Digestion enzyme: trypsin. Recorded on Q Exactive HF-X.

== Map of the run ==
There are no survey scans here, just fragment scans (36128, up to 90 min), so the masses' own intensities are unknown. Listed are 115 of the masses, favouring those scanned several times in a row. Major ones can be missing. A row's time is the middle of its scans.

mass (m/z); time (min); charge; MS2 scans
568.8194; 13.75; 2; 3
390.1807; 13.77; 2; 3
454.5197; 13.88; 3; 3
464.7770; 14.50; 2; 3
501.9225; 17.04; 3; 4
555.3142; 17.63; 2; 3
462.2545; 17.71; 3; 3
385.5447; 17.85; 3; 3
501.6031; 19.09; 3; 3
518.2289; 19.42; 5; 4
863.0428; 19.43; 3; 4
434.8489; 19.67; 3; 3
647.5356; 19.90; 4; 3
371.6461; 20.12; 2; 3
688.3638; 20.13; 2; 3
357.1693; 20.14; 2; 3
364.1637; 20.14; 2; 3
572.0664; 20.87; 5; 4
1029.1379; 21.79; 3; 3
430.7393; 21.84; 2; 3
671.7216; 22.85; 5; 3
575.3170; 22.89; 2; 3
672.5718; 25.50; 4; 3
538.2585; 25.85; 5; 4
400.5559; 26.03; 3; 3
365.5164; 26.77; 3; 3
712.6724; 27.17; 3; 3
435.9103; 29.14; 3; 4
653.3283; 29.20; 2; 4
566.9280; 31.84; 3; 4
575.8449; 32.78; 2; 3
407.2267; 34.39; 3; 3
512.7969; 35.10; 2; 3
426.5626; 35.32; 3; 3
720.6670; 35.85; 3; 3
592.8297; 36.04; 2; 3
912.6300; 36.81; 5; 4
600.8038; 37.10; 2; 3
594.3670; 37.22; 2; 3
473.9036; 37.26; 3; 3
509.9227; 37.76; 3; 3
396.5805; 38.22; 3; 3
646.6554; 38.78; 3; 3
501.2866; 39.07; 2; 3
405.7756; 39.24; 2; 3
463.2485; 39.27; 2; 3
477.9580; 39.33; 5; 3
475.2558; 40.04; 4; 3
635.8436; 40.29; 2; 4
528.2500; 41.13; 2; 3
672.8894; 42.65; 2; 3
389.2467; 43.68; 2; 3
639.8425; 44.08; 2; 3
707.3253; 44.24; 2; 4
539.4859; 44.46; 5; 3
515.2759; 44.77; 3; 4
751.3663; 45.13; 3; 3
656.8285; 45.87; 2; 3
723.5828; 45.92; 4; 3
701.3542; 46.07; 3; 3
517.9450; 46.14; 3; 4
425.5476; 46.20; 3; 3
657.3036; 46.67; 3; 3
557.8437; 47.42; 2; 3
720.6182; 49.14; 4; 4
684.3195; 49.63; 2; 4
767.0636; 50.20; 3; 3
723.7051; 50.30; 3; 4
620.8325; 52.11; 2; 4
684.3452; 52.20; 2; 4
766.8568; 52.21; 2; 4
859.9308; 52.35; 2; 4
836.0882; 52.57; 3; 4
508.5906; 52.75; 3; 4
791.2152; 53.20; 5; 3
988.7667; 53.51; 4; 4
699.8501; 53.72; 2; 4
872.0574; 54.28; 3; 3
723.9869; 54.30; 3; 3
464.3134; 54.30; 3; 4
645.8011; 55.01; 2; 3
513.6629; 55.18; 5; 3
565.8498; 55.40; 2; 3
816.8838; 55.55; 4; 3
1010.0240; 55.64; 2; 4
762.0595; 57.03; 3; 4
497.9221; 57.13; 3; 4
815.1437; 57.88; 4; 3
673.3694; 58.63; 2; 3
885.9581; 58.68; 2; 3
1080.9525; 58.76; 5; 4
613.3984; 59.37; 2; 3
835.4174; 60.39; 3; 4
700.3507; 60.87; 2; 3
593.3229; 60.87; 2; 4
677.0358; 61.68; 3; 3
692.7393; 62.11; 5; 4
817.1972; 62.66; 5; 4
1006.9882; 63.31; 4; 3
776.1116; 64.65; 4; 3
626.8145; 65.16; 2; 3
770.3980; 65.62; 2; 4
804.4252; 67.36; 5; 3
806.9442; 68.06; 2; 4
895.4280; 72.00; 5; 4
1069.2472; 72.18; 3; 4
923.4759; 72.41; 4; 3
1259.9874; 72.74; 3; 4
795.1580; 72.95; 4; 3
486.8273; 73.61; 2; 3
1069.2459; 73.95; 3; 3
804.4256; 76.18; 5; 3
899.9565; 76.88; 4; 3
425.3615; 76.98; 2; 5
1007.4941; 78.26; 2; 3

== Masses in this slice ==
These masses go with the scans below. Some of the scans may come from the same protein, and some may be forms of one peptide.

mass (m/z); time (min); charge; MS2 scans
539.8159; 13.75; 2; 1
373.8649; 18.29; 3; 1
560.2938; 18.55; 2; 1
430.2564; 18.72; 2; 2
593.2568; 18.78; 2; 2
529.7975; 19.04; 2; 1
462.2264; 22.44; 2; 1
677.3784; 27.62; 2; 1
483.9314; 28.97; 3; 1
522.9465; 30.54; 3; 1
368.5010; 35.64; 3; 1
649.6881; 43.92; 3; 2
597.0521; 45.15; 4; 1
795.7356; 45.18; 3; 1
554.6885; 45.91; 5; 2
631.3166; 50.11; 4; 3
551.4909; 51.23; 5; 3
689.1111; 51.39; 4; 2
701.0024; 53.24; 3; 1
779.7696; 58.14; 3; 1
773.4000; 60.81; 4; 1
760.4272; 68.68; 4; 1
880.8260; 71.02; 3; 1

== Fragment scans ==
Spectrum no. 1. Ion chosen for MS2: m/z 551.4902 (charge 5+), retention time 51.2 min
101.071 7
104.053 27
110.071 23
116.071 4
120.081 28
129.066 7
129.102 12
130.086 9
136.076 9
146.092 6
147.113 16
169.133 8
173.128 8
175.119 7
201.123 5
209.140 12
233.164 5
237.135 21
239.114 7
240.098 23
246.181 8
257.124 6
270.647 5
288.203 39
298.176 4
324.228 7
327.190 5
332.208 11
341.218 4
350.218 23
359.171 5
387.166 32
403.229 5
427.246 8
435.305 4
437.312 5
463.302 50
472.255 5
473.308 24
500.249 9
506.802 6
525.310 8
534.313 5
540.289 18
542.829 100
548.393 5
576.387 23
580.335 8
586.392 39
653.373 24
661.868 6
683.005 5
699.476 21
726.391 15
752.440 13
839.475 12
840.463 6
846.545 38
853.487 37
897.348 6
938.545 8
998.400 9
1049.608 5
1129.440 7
Possible peptides:
1. HVIIIMTDGLHNMGGDPVTVIHDIR (prob. 99%)
Annotated peaks: y1 175.12; y2 288.20; y3 403.23; y4 540.29; y4^2 270.65; y5 653.37; y5^2 327.19; y6 752.44; y7 853.49; y7^2 427.25; y9 1049.61; y9^2 525.31; y19^3 683.01; b2 237.14; b3 350.22; b4 463.30; b5 576.39; b3-H2O 332.21; a2 209.14; a4 435.31; a5 548.39; int(PVT) 298.18; Imm-M 104.05; Imm-H 110.07
Probably mixed in: QQFLINLVK, charge 2, m/z 551.83; its peaks: y1 147.11; y2 246.18; b2 257.12; y4 473.31; y5 586.39; y6 699.48; y7 846.55

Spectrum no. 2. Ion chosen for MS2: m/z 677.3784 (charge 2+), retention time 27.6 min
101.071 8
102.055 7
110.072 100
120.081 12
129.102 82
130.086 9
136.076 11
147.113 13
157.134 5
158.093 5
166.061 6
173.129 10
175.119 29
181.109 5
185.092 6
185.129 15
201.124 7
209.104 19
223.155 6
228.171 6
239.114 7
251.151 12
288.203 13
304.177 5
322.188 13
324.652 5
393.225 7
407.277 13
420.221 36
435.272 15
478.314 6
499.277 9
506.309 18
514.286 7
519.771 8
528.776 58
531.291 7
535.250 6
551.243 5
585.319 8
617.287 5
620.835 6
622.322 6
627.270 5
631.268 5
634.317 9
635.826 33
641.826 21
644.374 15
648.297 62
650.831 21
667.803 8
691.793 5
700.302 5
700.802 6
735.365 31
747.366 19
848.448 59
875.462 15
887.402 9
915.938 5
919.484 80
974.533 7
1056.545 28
Possible peptides:
1. IAIHALTVDSGTR (prob. 99%)
Annotated peaks: y1 175.12; y4 420.22; y5 535.25; y6 634.32; y7 735.37; y8 848.45; y9 919.48; y10 1056.55; y10^2 528.78; y11^2 585.32; y12^2 620.84; b2 185.13; b4 435.27; b5 506.31; y1-NH3 158.09; y6-NH3 617.29; y10-H2O^2 519.77; a2 157.13; a4 407.28; a5 478.31; int(TV-CO) 173.13; int(HA-CO) 181.11; int(TV) 201.12; int(HA) 209.10; int(IH-CO) 223.16; int(IH) 251.15; int(AIH) 322.19; int(AIHA) 393.23; Imm-H 110.07

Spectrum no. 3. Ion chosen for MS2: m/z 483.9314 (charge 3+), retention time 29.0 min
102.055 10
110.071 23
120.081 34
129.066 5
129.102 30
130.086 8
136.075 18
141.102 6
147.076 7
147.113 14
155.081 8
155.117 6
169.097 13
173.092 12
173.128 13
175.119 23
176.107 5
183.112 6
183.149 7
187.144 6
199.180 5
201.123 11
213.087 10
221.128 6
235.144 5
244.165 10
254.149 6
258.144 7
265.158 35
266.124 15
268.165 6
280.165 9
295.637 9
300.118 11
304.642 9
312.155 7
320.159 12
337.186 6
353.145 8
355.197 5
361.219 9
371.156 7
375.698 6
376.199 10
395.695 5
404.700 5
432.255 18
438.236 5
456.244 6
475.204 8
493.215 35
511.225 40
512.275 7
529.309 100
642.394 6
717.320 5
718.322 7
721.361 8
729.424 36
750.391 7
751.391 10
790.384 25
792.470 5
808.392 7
Possible peptides:
1. HQASSPISLPAVSR (prob. 99%)
Annotated peaks: y1 175.12; y3 361.22; y4 432.26; y5 529.31; y5^2 265.16; y6 642.39; y7 729.42; b2 266.12; b5 511.23; b6^2 304.64; b7 721.36; b8 808.39; b8^2 404.70; b5-H2O 493.22; b6-H2O^2 295.64; b8-H2O 790.38; b8-H2O^2 395.70; int(PA-CO) 141.10; int(PA) 169.10; int(IS-CO) 173.13; int(IS-H2O) 183.11; int(IS) 201.12; int(AVS) 258.14; int(PAV) 268.17; int(PAVS) 355.20; Imm-H 110.07

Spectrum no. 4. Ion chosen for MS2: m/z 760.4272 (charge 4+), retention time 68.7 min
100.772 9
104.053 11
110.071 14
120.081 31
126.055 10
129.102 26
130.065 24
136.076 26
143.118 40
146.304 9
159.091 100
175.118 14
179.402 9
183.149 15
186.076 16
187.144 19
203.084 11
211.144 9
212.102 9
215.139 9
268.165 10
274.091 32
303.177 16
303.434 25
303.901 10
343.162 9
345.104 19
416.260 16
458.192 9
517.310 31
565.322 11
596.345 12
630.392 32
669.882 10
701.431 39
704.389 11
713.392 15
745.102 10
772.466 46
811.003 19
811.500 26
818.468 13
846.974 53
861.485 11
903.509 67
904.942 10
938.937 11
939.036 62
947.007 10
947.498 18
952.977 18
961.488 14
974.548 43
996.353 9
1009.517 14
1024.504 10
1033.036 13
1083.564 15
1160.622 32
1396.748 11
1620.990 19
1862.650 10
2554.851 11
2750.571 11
Possible peptides:
1. KISLKHDGNVVFSPLGLAWAMAALTLGAR at M+2 (prob. 99%)
Annotated peaks: y1 175.12; y3 303.18; y4 416.26; y5 517.31; y6 630.39; y7 701.43; y8 772.47; y9 903.51; y10 974.55; y11 1160.62; b11^2 596.35; b12^2 669.88; b13^2 713.39; b15^2 818.47; b16^2 846.97; b18^2 939.04; b8-H2O 861.49; b13-H2O^2 704.39; int(PL-CO) 183.15; int(LT-CO) 187.14; int(AM) 203.08; int(PL) 211.14; int(LT) 215.14; int(PLG) 268.17; Imm-M 104.05; Imm-H 110.07; Imm-F 120.08; Imm-W 159.09

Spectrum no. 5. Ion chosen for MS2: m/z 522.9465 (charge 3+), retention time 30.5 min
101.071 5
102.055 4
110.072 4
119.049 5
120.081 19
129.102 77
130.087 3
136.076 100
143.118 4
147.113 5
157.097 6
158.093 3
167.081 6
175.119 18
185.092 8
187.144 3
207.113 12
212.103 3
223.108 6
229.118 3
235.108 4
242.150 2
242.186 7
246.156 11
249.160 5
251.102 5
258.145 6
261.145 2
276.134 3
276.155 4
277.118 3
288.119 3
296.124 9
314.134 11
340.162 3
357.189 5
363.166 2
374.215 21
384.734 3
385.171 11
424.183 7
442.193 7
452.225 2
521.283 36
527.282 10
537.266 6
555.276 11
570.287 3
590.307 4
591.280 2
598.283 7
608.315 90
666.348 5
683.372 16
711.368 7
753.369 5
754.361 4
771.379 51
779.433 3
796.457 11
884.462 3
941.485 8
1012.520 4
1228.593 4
Possible peptides:
1. LKPSEAGLYSFQAR (prob. 98%)
Annotated peaks: y1 175.12; y2 246.16; y3 374.22; y4 521.28; y4^2 261.15; y5 608.32; y6 771.38; y7 884.46; y8 941.49; y9 1012.52; y11 1228.59; b2 242.19; b7 683.37; b8 796.46; y1-NH3 158.09; y3-NH3 357.19; y5-H2O 590.31; y6-H2O 753.37; b7-NH3 666.35; b8-NH3 779.43; int(PS-CO) 157.10; int(PS-H2O) 167.08; int(PS) 185.09; int(SF-CO) 207.11; int(YS-CO) 223.11; int(SF) 235.11; int(AGL) 242.15; int(YS) 251.10; int(FQ) 276.13; int(SEA) 288.12; int(PSE-H2O) 296.12; int(PSE) 314.13; int(SFQ) 363.17; int(PSEA) 385.17; int(PSEAG) 442.19; int(PSEAGL) 555.28; Imm-Q 101.07; Imm-E 102.06; Imm-F 120.08; Imm-Y 136.08

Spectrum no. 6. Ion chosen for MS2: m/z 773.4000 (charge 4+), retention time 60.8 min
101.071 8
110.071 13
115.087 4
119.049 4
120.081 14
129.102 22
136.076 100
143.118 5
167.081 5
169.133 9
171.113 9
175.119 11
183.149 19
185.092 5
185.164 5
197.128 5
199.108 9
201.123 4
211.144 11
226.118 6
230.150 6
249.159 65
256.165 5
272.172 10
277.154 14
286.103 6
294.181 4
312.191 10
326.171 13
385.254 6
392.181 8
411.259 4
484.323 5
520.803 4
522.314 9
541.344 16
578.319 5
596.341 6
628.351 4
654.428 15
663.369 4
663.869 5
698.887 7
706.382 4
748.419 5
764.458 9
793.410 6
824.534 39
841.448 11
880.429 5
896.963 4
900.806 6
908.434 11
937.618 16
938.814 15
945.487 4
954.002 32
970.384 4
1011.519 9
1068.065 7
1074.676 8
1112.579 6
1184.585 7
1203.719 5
Possible peptides:
1. YLDSTFTKLDPQGEYEEHLGILGPVIR (prob. 99%)
Annotated peaks: y1 175.12; y4 484.32; y5 541.34; y6 654.43; y8 824.53; y9 937.62; y10 1074.68; y11 1203.72; y13^2 748.42; y15^2 841.45; y17^2 954.00; y18^2 1011.52; y19^2 1068.07; y25^3 938.81; b2 277.15; b3 392.18; b10 1184.59; y16-NH3^2 896.96; y17-NH3^2 945.49; a2 249.16; int(LG-CO) 143.12; int(PV-CO) 169.13; int(LG) 171.11; int(PV) 197.13; int(PQ) 226.12; int(TK) 230.15; int(LDP) 326.17; Imm-Q 101.07; Imm-H 110.07; Imm-F 120.08; Imm-Y 136.08

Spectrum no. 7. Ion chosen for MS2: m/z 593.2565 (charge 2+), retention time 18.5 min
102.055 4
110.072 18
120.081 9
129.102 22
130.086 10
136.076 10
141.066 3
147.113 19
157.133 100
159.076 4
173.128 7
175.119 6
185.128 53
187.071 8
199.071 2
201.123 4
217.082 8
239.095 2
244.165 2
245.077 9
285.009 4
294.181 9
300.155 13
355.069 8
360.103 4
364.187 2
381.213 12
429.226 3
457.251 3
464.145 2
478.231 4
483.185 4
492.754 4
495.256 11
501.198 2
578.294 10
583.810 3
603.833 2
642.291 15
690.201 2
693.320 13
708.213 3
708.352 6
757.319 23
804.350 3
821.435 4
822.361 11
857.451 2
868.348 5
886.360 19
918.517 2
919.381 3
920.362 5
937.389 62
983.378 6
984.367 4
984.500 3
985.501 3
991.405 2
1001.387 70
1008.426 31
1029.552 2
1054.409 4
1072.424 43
Possible peptides:
1. LADEDM[Oxidation]NSFK (prob. 99%)
Annotated peaks: y1 147.11; y2 294.18; y3 381.21; y4 495.26; y5 642.29; y6 757.32; y7 886.36; y8 1001.39; y8^2 501.20; y9 1072.42; b2 185.13; b3 300.16; y1-H2O 129.10; y1-NH3 130.09; y3-NH3 364.19; y4-NH3 478.23; y5-CH4SO 578.29; y6-CH4SO 693.32; y7-CH4SO 822.36; y7-H2O 868.35; y8-CH4SO 937.39; y8-H2O 983.38; y8-NH3 984.37; y9-CH4SO 1008.43; y9-H2O 1054.41; a2 157.13; int(AD-CO) 159.08; int(AD) 187.07; int(DE-CO) 217.08; int(DE) 245.08; int(DED) 360.10; int(DM[Oxidation]NS) 464.15; Imm-E 102.06; Imm-F 120.08

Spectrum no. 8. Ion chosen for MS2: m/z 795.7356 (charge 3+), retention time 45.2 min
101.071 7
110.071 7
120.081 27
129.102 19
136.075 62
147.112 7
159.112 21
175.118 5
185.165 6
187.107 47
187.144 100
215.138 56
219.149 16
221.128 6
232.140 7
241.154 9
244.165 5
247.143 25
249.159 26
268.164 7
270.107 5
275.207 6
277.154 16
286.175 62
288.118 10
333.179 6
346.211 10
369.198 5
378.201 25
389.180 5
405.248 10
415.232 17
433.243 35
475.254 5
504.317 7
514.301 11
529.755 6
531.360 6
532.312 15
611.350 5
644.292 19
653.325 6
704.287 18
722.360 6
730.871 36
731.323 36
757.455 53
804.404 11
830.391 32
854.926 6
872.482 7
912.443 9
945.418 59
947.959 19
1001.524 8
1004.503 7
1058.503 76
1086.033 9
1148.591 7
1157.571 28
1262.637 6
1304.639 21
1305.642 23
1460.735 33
Possible peptides:
1. TLYLADTFPTNFEDPEGAKKK (prob. 99%)
Annotated peaks: y1 147.11; y2 275.21; y5 531.36; y7 757.46; y8 872.48; y9 1001.52; y10 1148.59; y11 1262.64; y13 1460.74; y13^2 730.87; y14^2 804.40; y15^2 854.93; y16^2 912.44; y17^2 947.96; y18^2 1004.50; y19^2 1086.03; b2 215.14; b3 378.20; y1-H2O 129.10; y13-NH3^2 722.36; a2 187.14; int(ADT-H2O) 270.11; int(ADT) 288.12; int(PEGAKK) 611.35; int(PTNFED) 704.29; Imm-F 120.08; Imm-Y 136.08
Probably mixed in: SVVFVIDVSGSMHGR, charge 2, m/z 795.40; its peaks: y1 175.12; b2 187.11; y2 232.14; b3 286.18; y3 369.20; b4 433.24; b5 532.31; y6 644.29; y7 731.32; y8 830.39; y9 945.42; y10 1058.50; y11 1157.57; y12 1304.64

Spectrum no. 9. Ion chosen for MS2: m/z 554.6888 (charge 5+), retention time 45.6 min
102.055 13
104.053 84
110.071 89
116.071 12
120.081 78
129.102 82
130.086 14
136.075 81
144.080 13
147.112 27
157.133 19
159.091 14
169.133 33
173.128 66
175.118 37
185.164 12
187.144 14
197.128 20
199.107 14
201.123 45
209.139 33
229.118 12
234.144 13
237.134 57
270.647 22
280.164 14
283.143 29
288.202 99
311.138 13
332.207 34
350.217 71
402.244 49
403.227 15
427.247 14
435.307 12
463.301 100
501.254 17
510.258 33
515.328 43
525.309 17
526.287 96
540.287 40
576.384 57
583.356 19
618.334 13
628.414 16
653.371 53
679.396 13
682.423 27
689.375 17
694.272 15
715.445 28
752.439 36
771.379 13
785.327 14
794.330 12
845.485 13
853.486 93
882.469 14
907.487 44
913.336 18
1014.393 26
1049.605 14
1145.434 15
Compared with scan 1, this peptide measures about 15.99 Da heavier. Shared peaks include scan 1's y4, y4^2, y5, y6, y7, y7^2, y9 and y9^2.
Possible peptides:
1. HVIIIMTDGLHNM[Oxidation]GGDPVTVIHDIR (prob. 65%)
2. HVIIIM[Oxidation]TDGLHNMGGDPVTVIHDIR (prob. 35%)
Annotated peaks (top candidate): y1 175.12; y2 288.20; y3 403.23; y4 540.29; y4^2 270.65; y5 653.37; y6 752.44; y7 853.49; y7^2 427.25; y9 1049.61; y9^2 525.31; b2 237.13; b3 350.22; b4 463.30; b5 576.38; b3-H2O 332.21; a2 209.14; a4 435.31; int(PV-CO) 169.13; int(VT-CO) 173.13; int(PV) 197.13; int(VT) 201.12; int(DI) 229.12; Imm-M 104.05; Imm-H 110.07

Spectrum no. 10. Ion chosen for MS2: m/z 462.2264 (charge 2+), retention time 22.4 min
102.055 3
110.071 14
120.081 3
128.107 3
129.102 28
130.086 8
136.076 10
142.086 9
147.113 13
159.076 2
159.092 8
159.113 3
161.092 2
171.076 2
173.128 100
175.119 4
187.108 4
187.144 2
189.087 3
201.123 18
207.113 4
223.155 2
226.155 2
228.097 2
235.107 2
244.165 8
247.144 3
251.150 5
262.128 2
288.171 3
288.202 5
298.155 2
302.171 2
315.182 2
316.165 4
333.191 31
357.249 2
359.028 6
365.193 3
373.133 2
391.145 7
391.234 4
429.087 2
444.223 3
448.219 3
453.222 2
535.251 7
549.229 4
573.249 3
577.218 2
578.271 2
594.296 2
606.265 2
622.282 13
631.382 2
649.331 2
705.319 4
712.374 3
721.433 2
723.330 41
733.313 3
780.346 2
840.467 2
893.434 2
Possible peptides:
1. SLTSSDWK (prob. 99%)
Annotated peaks: y1 147.11; y2 333.19; y3 448.22; y4 535.25; y5 622.28; y6 723.33; b2 201.12; b3 302.17; y1-H2O 129.10; y1-NH3 130.09; y2-H2O 315.18; y2-NH3 316.17; y6-H2O 705.32; b6-H2O 573.25; a2 173.13; precursor-H2O^2 453.22; int(TS-CO) 161.09; int(TS-H2O) 171.08; int(TS) 189.09; int(TSSD) 391.15; Imm-W 159.09

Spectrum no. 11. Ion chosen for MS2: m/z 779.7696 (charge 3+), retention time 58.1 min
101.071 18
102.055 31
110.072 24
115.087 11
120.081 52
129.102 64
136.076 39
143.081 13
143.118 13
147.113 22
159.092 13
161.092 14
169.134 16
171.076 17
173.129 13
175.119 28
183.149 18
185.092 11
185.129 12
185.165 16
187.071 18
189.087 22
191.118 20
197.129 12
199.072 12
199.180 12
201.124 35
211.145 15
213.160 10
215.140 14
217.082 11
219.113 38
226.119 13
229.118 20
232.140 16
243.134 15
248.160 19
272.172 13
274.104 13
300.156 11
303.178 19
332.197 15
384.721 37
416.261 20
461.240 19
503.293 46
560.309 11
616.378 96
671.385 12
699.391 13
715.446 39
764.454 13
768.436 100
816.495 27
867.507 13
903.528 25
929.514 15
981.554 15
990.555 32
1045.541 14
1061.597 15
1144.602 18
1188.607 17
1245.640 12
Possible peptides:
1. GEINFKDIQVIVNVPPTVQAR (prob. 90%)
Annotated peaks: y1 175.12; y6 671.39; y7 768.44; y7^2 384.72; y8 867.51; y9 981.55; b2 187.07; b3 300.16; b9 1045.54; b10 1144.60; Imm-Q 101.07; Imm-E 102.06; Imm-F 120.08

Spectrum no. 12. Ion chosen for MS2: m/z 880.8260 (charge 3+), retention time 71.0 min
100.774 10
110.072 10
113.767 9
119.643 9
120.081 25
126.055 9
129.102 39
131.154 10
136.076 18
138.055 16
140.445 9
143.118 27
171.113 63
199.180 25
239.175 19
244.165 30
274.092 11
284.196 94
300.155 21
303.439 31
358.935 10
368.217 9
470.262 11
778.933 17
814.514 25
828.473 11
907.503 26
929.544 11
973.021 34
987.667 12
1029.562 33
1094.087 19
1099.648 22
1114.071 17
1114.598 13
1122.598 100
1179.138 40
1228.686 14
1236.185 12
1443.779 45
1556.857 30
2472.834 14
Possible peptides:
1. GLLIGEIMSAVLSQEGIDSLTRLPK (prob. 99%)
Annotated peaks: y2 244.17; y7 814.51; y8 929.54; y10 1099.65; y11 1228.69; y13 1443.78; y14 1556.86; y14^2 778.93; y15^2 828.47; y17^2 907.50; y18^2 973.02; y19^2 1029.56; y20^2 1094.09; y21^2 1122.60; y22^2 1179.14; b2 171.11; b3 284.20; y1-H2O 129.10; a2 143.12; int(IGE) 300.16

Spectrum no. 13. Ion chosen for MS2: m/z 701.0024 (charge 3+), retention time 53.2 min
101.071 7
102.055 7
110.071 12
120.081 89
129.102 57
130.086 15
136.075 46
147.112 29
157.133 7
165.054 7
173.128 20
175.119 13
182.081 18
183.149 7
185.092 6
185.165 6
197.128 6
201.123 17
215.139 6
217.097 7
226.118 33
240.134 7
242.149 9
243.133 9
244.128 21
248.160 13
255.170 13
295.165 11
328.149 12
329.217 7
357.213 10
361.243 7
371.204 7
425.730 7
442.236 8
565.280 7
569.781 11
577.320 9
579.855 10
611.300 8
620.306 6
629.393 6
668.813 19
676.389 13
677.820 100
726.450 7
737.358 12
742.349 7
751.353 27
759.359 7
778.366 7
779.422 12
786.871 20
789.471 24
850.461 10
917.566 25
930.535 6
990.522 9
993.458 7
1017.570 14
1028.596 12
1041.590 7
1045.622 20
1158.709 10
Possible peptides:
1. RVDGHTLASSNTDFAFSLY (prob. 99%)
Annotated peaks: y1 182.08; y2 295.17; b3 371.20; b5 565.28; b7 779.42; b8 850.46; b8^2 425.73; b11^2 569.78; b12^2 620.31; b13^2 677.82; b14^2 751.35; b15^2 786.87; b2-NH3^2 120.08; b12-H2O^2 611.30; b13-H2O^2 668.81; b14-H2O^2 742.35; b15-NH3^2 778.37; int(SL-CO) 173.13; int(TL-H2O) 197.13; int(SL) 201.12; int(TL) 215.14; Imm-H 110.07; Imm-Y 136.08

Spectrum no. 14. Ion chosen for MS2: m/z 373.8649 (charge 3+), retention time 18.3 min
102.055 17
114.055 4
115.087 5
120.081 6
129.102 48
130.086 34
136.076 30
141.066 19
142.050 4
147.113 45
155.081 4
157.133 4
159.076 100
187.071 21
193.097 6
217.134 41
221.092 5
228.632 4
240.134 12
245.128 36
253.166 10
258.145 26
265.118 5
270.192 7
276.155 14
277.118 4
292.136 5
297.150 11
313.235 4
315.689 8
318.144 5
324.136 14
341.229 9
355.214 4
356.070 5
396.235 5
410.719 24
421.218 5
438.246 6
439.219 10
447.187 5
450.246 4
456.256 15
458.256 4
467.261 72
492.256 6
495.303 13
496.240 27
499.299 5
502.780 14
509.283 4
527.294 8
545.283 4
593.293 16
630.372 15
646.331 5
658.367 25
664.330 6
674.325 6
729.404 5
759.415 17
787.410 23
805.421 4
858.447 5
Possible peptides:
1. DALRAPGYEK (prob. 99%)
Annotated peaks: y1 147.11; y2 276.16; y3 439.22; y4 496.24; y5 593.29; y5^2 297.15; y6 664.33; y7^2 410.72; y8^2 467.26; y9^2 502.78; b2 187.07; b4 456.26; b4^2 228.63; b5 527.29; y1-H2O 129.10; y1-NH3 130.09; y2-H2O 258.15; y8-H2O^2 458.26; b4-H2O 438.25; b5-H2O 509.28; a2 159.08; a5 499.30; int(PG) 155.08; int(GY-CO) 193.10; int(GY) 221.09; int(LR) 270.19; int(PGY) 318.14; int(ALR) 341.23; int(PGYE) 447.19; Imm-E 102.06; Imm-Y 136.08

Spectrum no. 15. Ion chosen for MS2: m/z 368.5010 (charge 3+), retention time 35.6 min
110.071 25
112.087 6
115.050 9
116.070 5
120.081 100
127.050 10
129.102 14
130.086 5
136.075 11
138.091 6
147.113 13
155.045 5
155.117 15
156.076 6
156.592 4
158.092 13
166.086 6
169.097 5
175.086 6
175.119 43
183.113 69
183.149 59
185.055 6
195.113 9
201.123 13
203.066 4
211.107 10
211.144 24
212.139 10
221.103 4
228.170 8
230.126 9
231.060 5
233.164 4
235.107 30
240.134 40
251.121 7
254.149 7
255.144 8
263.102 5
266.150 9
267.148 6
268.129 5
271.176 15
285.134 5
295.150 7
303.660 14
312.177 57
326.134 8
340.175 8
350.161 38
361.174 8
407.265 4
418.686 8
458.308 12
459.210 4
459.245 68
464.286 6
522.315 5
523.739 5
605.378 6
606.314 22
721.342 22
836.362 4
Possible peptides:
1. GN[Ammonia-loss]LDDFFHR (prob. 75%)
2. other (prob. 25%)
Annotated peaks: y1 175.12; y2 312.18; y2^2 156.59; y3 459.25; y3^2 230.13; y4 606.31; y4^2 303.66; y5 721.34; y5^2 361.17; y6 836.36; y6^2 418.69; y8^2 523.74; b2 155.05; b3 268.13; y1-NH3 158.09; y2-NH3 295.15; a2 127.05; a3 240.13; int(N[Ammonia-loss]L-CO) 183.11; int(DD-CO) 203.07; int(N[Ammonia-loss]L) 211.11; int(DD) 231.06; int(DF-CO) 235.11; int(DF) 263.10; int(FH) 285.13; int(N[Ammonia-loss]LD) 326.13; Imm-H 110.07; Imm-R-NH3 112.09; Imm-F 120.08

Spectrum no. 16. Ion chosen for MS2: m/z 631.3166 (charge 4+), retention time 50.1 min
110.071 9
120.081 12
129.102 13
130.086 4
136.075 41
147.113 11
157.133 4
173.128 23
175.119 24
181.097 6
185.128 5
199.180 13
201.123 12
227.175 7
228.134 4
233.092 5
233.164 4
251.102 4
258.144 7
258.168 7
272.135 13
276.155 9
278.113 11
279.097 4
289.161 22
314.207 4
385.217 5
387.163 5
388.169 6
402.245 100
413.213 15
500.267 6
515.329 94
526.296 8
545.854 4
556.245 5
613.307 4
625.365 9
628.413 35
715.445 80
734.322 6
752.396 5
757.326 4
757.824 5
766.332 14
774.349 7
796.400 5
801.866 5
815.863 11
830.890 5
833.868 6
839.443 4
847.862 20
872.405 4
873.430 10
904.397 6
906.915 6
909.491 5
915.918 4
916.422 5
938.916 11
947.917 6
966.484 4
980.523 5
Possible peptides:
1. TKPESERMPC[Carbamidomethyl]AEDYLSLILNR (prob. 90%)
Annotated peaks: y1 175.12; y2 289.16; y3 402.25; y4 515.33; y4^2 258.17; y5 628.41; y6 715.45; b13^2 766.33; b14^2 847.86; b15^2 904.40; b16^2 947.92; y2-NH3 272.14; y3-NH3 385.22; b13-H2O^2 757.33; b16-H2O^2 938.92; int(LS-CO) 173.13; int(LI-CO) 199.18; int(LS) 201.12; int(LI) 227.18; int(LN) 228.13; int(DY-CO) 251.10; int(DY) 279.10; int(LSL) 314.21; Imm-Y 136.08; b13-H2O^2+i 757.82

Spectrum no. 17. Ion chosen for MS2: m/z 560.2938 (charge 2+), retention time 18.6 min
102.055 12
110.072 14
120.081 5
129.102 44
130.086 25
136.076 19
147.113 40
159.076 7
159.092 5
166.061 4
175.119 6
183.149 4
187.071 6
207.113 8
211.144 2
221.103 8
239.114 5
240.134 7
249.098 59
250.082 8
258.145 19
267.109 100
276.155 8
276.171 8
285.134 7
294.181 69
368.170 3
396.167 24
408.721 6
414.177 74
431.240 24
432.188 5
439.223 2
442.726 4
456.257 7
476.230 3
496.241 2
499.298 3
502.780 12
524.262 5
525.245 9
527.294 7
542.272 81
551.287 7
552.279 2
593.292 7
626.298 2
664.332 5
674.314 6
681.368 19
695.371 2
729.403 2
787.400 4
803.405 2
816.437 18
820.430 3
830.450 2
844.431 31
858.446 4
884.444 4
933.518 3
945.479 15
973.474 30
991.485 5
Same neutral mass as scan 14, at another charge and at about the same time. The peaks in common include that scan's b5, y1, y2, y3, y4, y5, y6 and y9^2.
Possible peptides:
1. DALRAPGYEK (prob. 99%)
Annotated peaks: y1 147.11; y2 276.16; y3 439.22; y4 496.24; y5 593.29; y6 664.33; y7 820.43; y8 933.52; y9^2 502.78; b2 187.07; b4 456.26; b5 527.29; b7 681.37; b8 844.43; b9 973.47; y1-H2O 129.10; y1-NH3 130.09; y2-H2O 258.15; y7-NH3 803.41; a2 159.08; a5 499.30; a8 816.44; a9 945.48; precursor-H2O^2 551.29; Imm-E 102.06; Imm-Y 136.08

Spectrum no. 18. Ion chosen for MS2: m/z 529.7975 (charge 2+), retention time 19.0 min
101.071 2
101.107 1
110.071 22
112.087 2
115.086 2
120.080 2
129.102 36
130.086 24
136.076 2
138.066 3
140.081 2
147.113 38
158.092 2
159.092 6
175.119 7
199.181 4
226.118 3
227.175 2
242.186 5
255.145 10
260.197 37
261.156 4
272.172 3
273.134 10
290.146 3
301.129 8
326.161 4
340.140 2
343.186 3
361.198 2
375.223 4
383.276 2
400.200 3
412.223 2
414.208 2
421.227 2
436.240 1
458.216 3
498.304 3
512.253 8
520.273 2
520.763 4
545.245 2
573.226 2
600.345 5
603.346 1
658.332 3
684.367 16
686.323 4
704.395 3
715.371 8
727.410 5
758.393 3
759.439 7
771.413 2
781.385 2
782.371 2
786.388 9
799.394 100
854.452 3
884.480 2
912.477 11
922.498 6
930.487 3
Possible peptides:
1. LLRDADDLK (prob. 99%)
Annotated peaks: y1 147.11; y2 260.20; y3 375.22; b2 227.18; b3 383.28; b4 498.30; b6 684.37; b7 799.39; b7^2 400.20; b8 912.48; y1-H2O 129.10; y1-NH3 130.09; y2-H2O 242.19; b7-H2O 781.39; b7-NH3 782.37; a2 199.18; a8 884.48; Imm-K 101.11; Imm-R-NH3 112.09

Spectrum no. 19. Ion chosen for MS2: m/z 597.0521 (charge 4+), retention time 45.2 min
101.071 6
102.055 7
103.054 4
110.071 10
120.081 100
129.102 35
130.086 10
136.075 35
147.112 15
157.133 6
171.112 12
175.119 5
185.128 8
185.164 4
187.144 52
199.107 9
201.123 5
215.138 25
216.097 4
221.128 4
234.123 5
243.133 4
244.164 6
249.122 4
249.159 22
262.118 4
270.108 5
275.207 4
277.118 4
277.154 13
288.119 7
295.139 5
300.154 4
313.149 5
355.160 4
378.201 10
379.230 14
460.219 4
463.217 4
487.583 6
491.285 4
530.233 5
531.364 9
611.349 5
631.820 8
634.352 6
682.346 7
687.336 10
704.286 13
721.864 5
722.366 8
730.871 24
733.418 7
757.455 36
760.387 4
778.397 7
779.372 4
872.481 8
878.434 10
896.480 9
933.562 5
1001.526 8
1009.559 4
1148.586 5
Same neutral mass as scan 8, in a different charge state and at about the same time. Recurring here: scan 8's y1, y2, y5, y7, y8, y9, y10 and y13^2.
Possible peptides:
1. TLYLADTFPTNFEDPEGAKKK (prob. 99%)
Annotated peaks: y1 147.11; y2 275.21; y5 531.36; y7 757.46; y7^2 379.23; y8 872.48; y9 1001.53; y10 1148.59; y11^2 631.82; y12^2 682.35; y13^2 730.87; y13^3 487.58; b2 215.14; b3 378.20; b4 491.29; b7 778.40; y1-H2O 129.10; y1-NH3 130.09; y13-H2O^2 721.86; b7-H2O 760.39; a2 187.14; int(LA-CO) 157.13; int(PT-CO) 171.11; int(LA) 185.13; int(PT) 199.11; int(TN) 216.10; int(TF-CO) 221.13; int(NF-CO) 234.12; int(TF) 249.12; int(LY-CO) 249.16; int(NF) 262.12; int(ADT-H2O) 270.11; int(FE) 277.12; int(LY) 277.15; int(ADT) 288.12; int(PTN-H2O) 295.14; int(LAD) 300.15; int(PTN) 313.15; int(PEGA) 355.16; int(FPTN) 460.22; int(YLAD) 463.22; int(PEGAKK) 611.35; int(PTNFED) 704.29; Imm-E 102.06; Imm-F 120.08; Imm-Y 136.08; y13-H2O^2+i 722.37

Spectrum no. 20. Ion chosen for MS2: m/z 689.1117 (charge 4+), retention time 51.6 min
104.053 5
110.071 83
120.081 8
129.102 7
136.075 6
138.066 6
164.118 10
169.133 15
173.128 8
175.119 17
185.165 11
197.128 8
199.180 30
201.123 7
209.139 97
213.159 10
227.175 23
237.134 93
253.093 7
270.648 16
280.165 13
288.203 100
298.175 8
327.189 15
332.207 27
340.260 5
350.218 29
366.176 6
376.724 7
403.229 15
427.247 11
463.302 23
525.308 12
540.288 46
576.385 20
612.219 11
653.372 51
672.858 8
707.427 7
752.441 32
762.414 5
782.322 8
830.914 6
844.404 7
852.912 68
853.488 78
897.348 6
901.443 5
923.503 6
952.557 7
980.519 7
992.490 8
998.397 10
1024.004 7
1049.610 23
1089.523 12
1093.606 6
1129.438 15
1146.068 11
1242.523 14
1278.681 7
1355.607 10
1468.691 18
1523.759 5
The same neutral mass as scan 1, at another charge and at about the same time. The peaks in common include that scan's y4^2, y5, y5^2, y6, y7, y7^2, y9 and y9^2.
Possible peptides:
1. HVIIIMTDGLHNMGGDPVTVIHDIR (prob. 99%)
Annotated peaks: y1 175.12; y2 288.20; y3 403.23; y4 540.29; y4^2 270.65; y5 653.37; y5^2 327.19; y6 752.44; y6^2 376.72; y7 853.49; y7^2 427.25; y8 952.56; y9 1049.61; y9^2 525.31; y12 1278.68; y14 1523.76; y15^2 830.91; y19^2 1024.00; y20^2 1089.52; y21^2 1146.07; b2 237.13; b3 350.22; b4 463.30; b5 576.39; b6 707.43; b8 923.50; b9 980.52; b10 1093.61; b12^2 672.86; b16^2 852.91; b17^2 901.44; b3-H2O 332.21; b16-NH3^2 844.40; b19-H2O^2 992.49; a2 209.14; int(PV-CO) 169.13; int(VT-CO) 173.13; int(VI-CO) 185.17; int(PV) 197.13; int(II-CO) 199.18; int(VT) 201.12; int(VI) 213.16; int(II) 227.18; int(HD) 253.09; int(PVT-H2O) 280.17; int(PVT) 298.18; int(III) 340.26; int(IHD) 366.18; Imm-M 104.05; Imm-H 110.07

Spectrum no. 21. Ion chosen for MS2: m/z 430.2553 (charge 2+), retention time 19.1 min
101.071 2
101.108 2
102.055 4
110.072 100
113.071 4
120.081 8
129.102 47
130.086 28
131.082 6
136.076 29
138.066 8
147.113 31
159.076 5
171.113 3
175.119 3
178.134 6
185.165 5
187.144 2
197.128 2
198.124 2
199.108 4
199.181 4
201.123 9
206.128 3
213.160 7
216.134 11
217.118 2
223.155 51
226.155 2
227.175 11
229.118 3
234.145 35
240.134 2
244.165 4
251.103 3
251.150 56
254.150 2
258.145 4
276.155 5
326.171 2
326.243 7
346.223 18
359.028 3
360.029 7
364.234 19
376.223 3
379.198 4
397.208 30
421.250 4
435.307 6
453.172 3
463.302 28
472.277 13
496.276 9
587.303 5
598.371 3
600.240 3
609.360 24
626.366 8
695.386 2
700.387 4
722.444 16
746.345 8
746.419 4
Possible peptides:
1. HLLVYSK (prob. 99%)
Annotated peaks: y1 147.11; y2 234.15; y3 397.21; y4 496.28; y5 609.36; y6 722.44; b2 251.15; b3 364.23; b4 463.30; b5 626.37; y1-H2O 129.10; y1-NH3 130.09; y2-H2O 216.13; y2-NH3 217.12; y3-H2O 379.20; b3-H2O 346.22; b6-H2O 695.39; a2 223.16; a4 435.31; a5 598.37; precursor-H2O^2 421.25; int(LV-CO) 185.17; int(LL-CO) 199.18; int(LV) 213.16; int(LL) 227.18; int(YS) 251.10; int(LLV) 326.24; int(LVY) 376.22; Imm-K 101.11; Imm-H 110.07; Imm-Y 136.08

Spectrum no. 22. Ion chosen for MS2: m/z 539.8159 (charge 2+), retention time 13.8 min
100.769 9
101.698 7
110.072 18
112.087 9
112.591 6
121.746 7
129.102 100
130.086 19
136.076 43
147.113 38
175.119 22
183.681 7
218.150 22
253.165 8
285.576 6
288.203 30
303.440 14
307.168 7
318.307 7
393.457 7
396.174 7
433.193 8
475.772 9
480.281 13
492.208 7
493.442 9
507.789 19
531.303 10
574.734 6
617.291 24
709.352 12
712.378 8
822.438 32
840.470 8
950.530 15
Possible peptides:
1. KKINDYVAK (prob. 99%)
Annotated peaks: y1 147.11; y2 218.15; y4 480.28; y6 709.35; y7 822.44; y8 950.53; y8^2 475.77; y1-H2O 129.10; y1-NH3 130.09; precursor-NH3^2 531.30; int(NDYV) 492.21; Imm-Y 136.08

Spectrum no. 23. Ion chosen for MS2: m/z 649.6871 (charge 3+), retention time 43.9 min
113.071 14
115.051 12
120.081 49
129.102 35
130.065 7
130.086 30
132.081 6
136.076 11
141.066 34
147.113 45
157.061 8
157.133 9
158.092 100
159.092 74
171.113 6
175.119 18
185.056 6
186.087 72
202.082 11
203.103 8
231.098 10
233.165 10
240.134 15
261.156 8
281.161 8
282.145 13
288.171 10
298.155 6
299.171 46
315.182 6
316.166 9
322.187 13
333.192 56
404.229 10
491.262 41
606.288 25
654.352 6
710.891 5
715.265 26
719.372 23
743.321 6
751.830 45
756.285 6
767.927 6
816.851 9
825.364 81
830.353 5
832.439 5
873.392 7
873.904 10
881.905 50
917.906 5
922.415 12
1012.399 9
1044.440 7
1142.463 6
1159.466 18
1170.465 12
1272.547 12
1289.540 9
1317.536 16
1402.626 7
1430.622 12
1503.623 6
Possible peptides:
1. IGLNELYNGQKLETIGGK (prob. 90%)
Annotated peaks: y1 147.11; y3 261.16; y12^2 654.35; y13^2 710.89; y15^2 832.44; b2 171.11; y1-H2O 129.10; y1-NH3 130.09; Imm-Y 136.08

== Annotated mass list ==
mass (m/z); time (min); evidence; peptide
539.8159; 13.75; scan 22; KKINDYVAK
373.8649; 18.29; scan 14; DALRAPGYEK
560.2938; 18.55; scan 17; DALRAPGYEK
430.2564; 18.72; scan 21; HLLVYSK
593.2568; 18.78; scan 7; LADEDM[Oxidation]NSFK
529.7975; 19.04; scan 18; LLRDADDLK
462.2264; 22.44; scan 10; SLTSSDWK
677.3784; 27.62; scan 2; IAIHALTVDSGTR
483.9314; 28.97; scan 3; HQASSPISLPAVSR
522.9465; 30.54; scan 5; LKPSEAGLYSFQAR
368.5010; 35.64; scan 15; GN[Ammonia-loss]LDDFFHR (uncertain)
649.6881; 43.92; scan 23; IGLNELYNGQKLETIGGK
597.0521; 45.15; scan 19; TLYLADTFPTNFEDPEGAKKK
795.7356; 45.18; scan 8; TLYLADTFPTNFEDPEGAKKK
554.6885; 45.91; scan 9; HVIIIMTDGLHNM[Oxidation]GGDPVTVIHDIR (site uncertain)
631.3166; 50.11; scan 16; TKPESERMPC[Carbamidomethyl]AEDYLSLILNR
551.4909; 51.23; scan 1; HVIIIMTDGLHNMGGDPVTVIHDIR
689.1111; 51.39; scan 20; HVIIIMTDGLHNMGGDPVTVIHDIR
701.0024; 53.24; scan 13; RVDGHTLASSNTDFAFSLY
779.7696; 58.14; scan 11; GEINFKDIQVIVNVPPTVQAR
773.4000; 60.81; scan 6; YLDSTFTKLDPQGEYEEHLGILGPVIR
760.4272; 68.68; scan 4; KISLKHDGNVVFSPLGLAWAMAALTLGAR at M+2
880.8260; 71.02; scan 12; GLLIGEIMSAVLSQEGIDSLTRLPK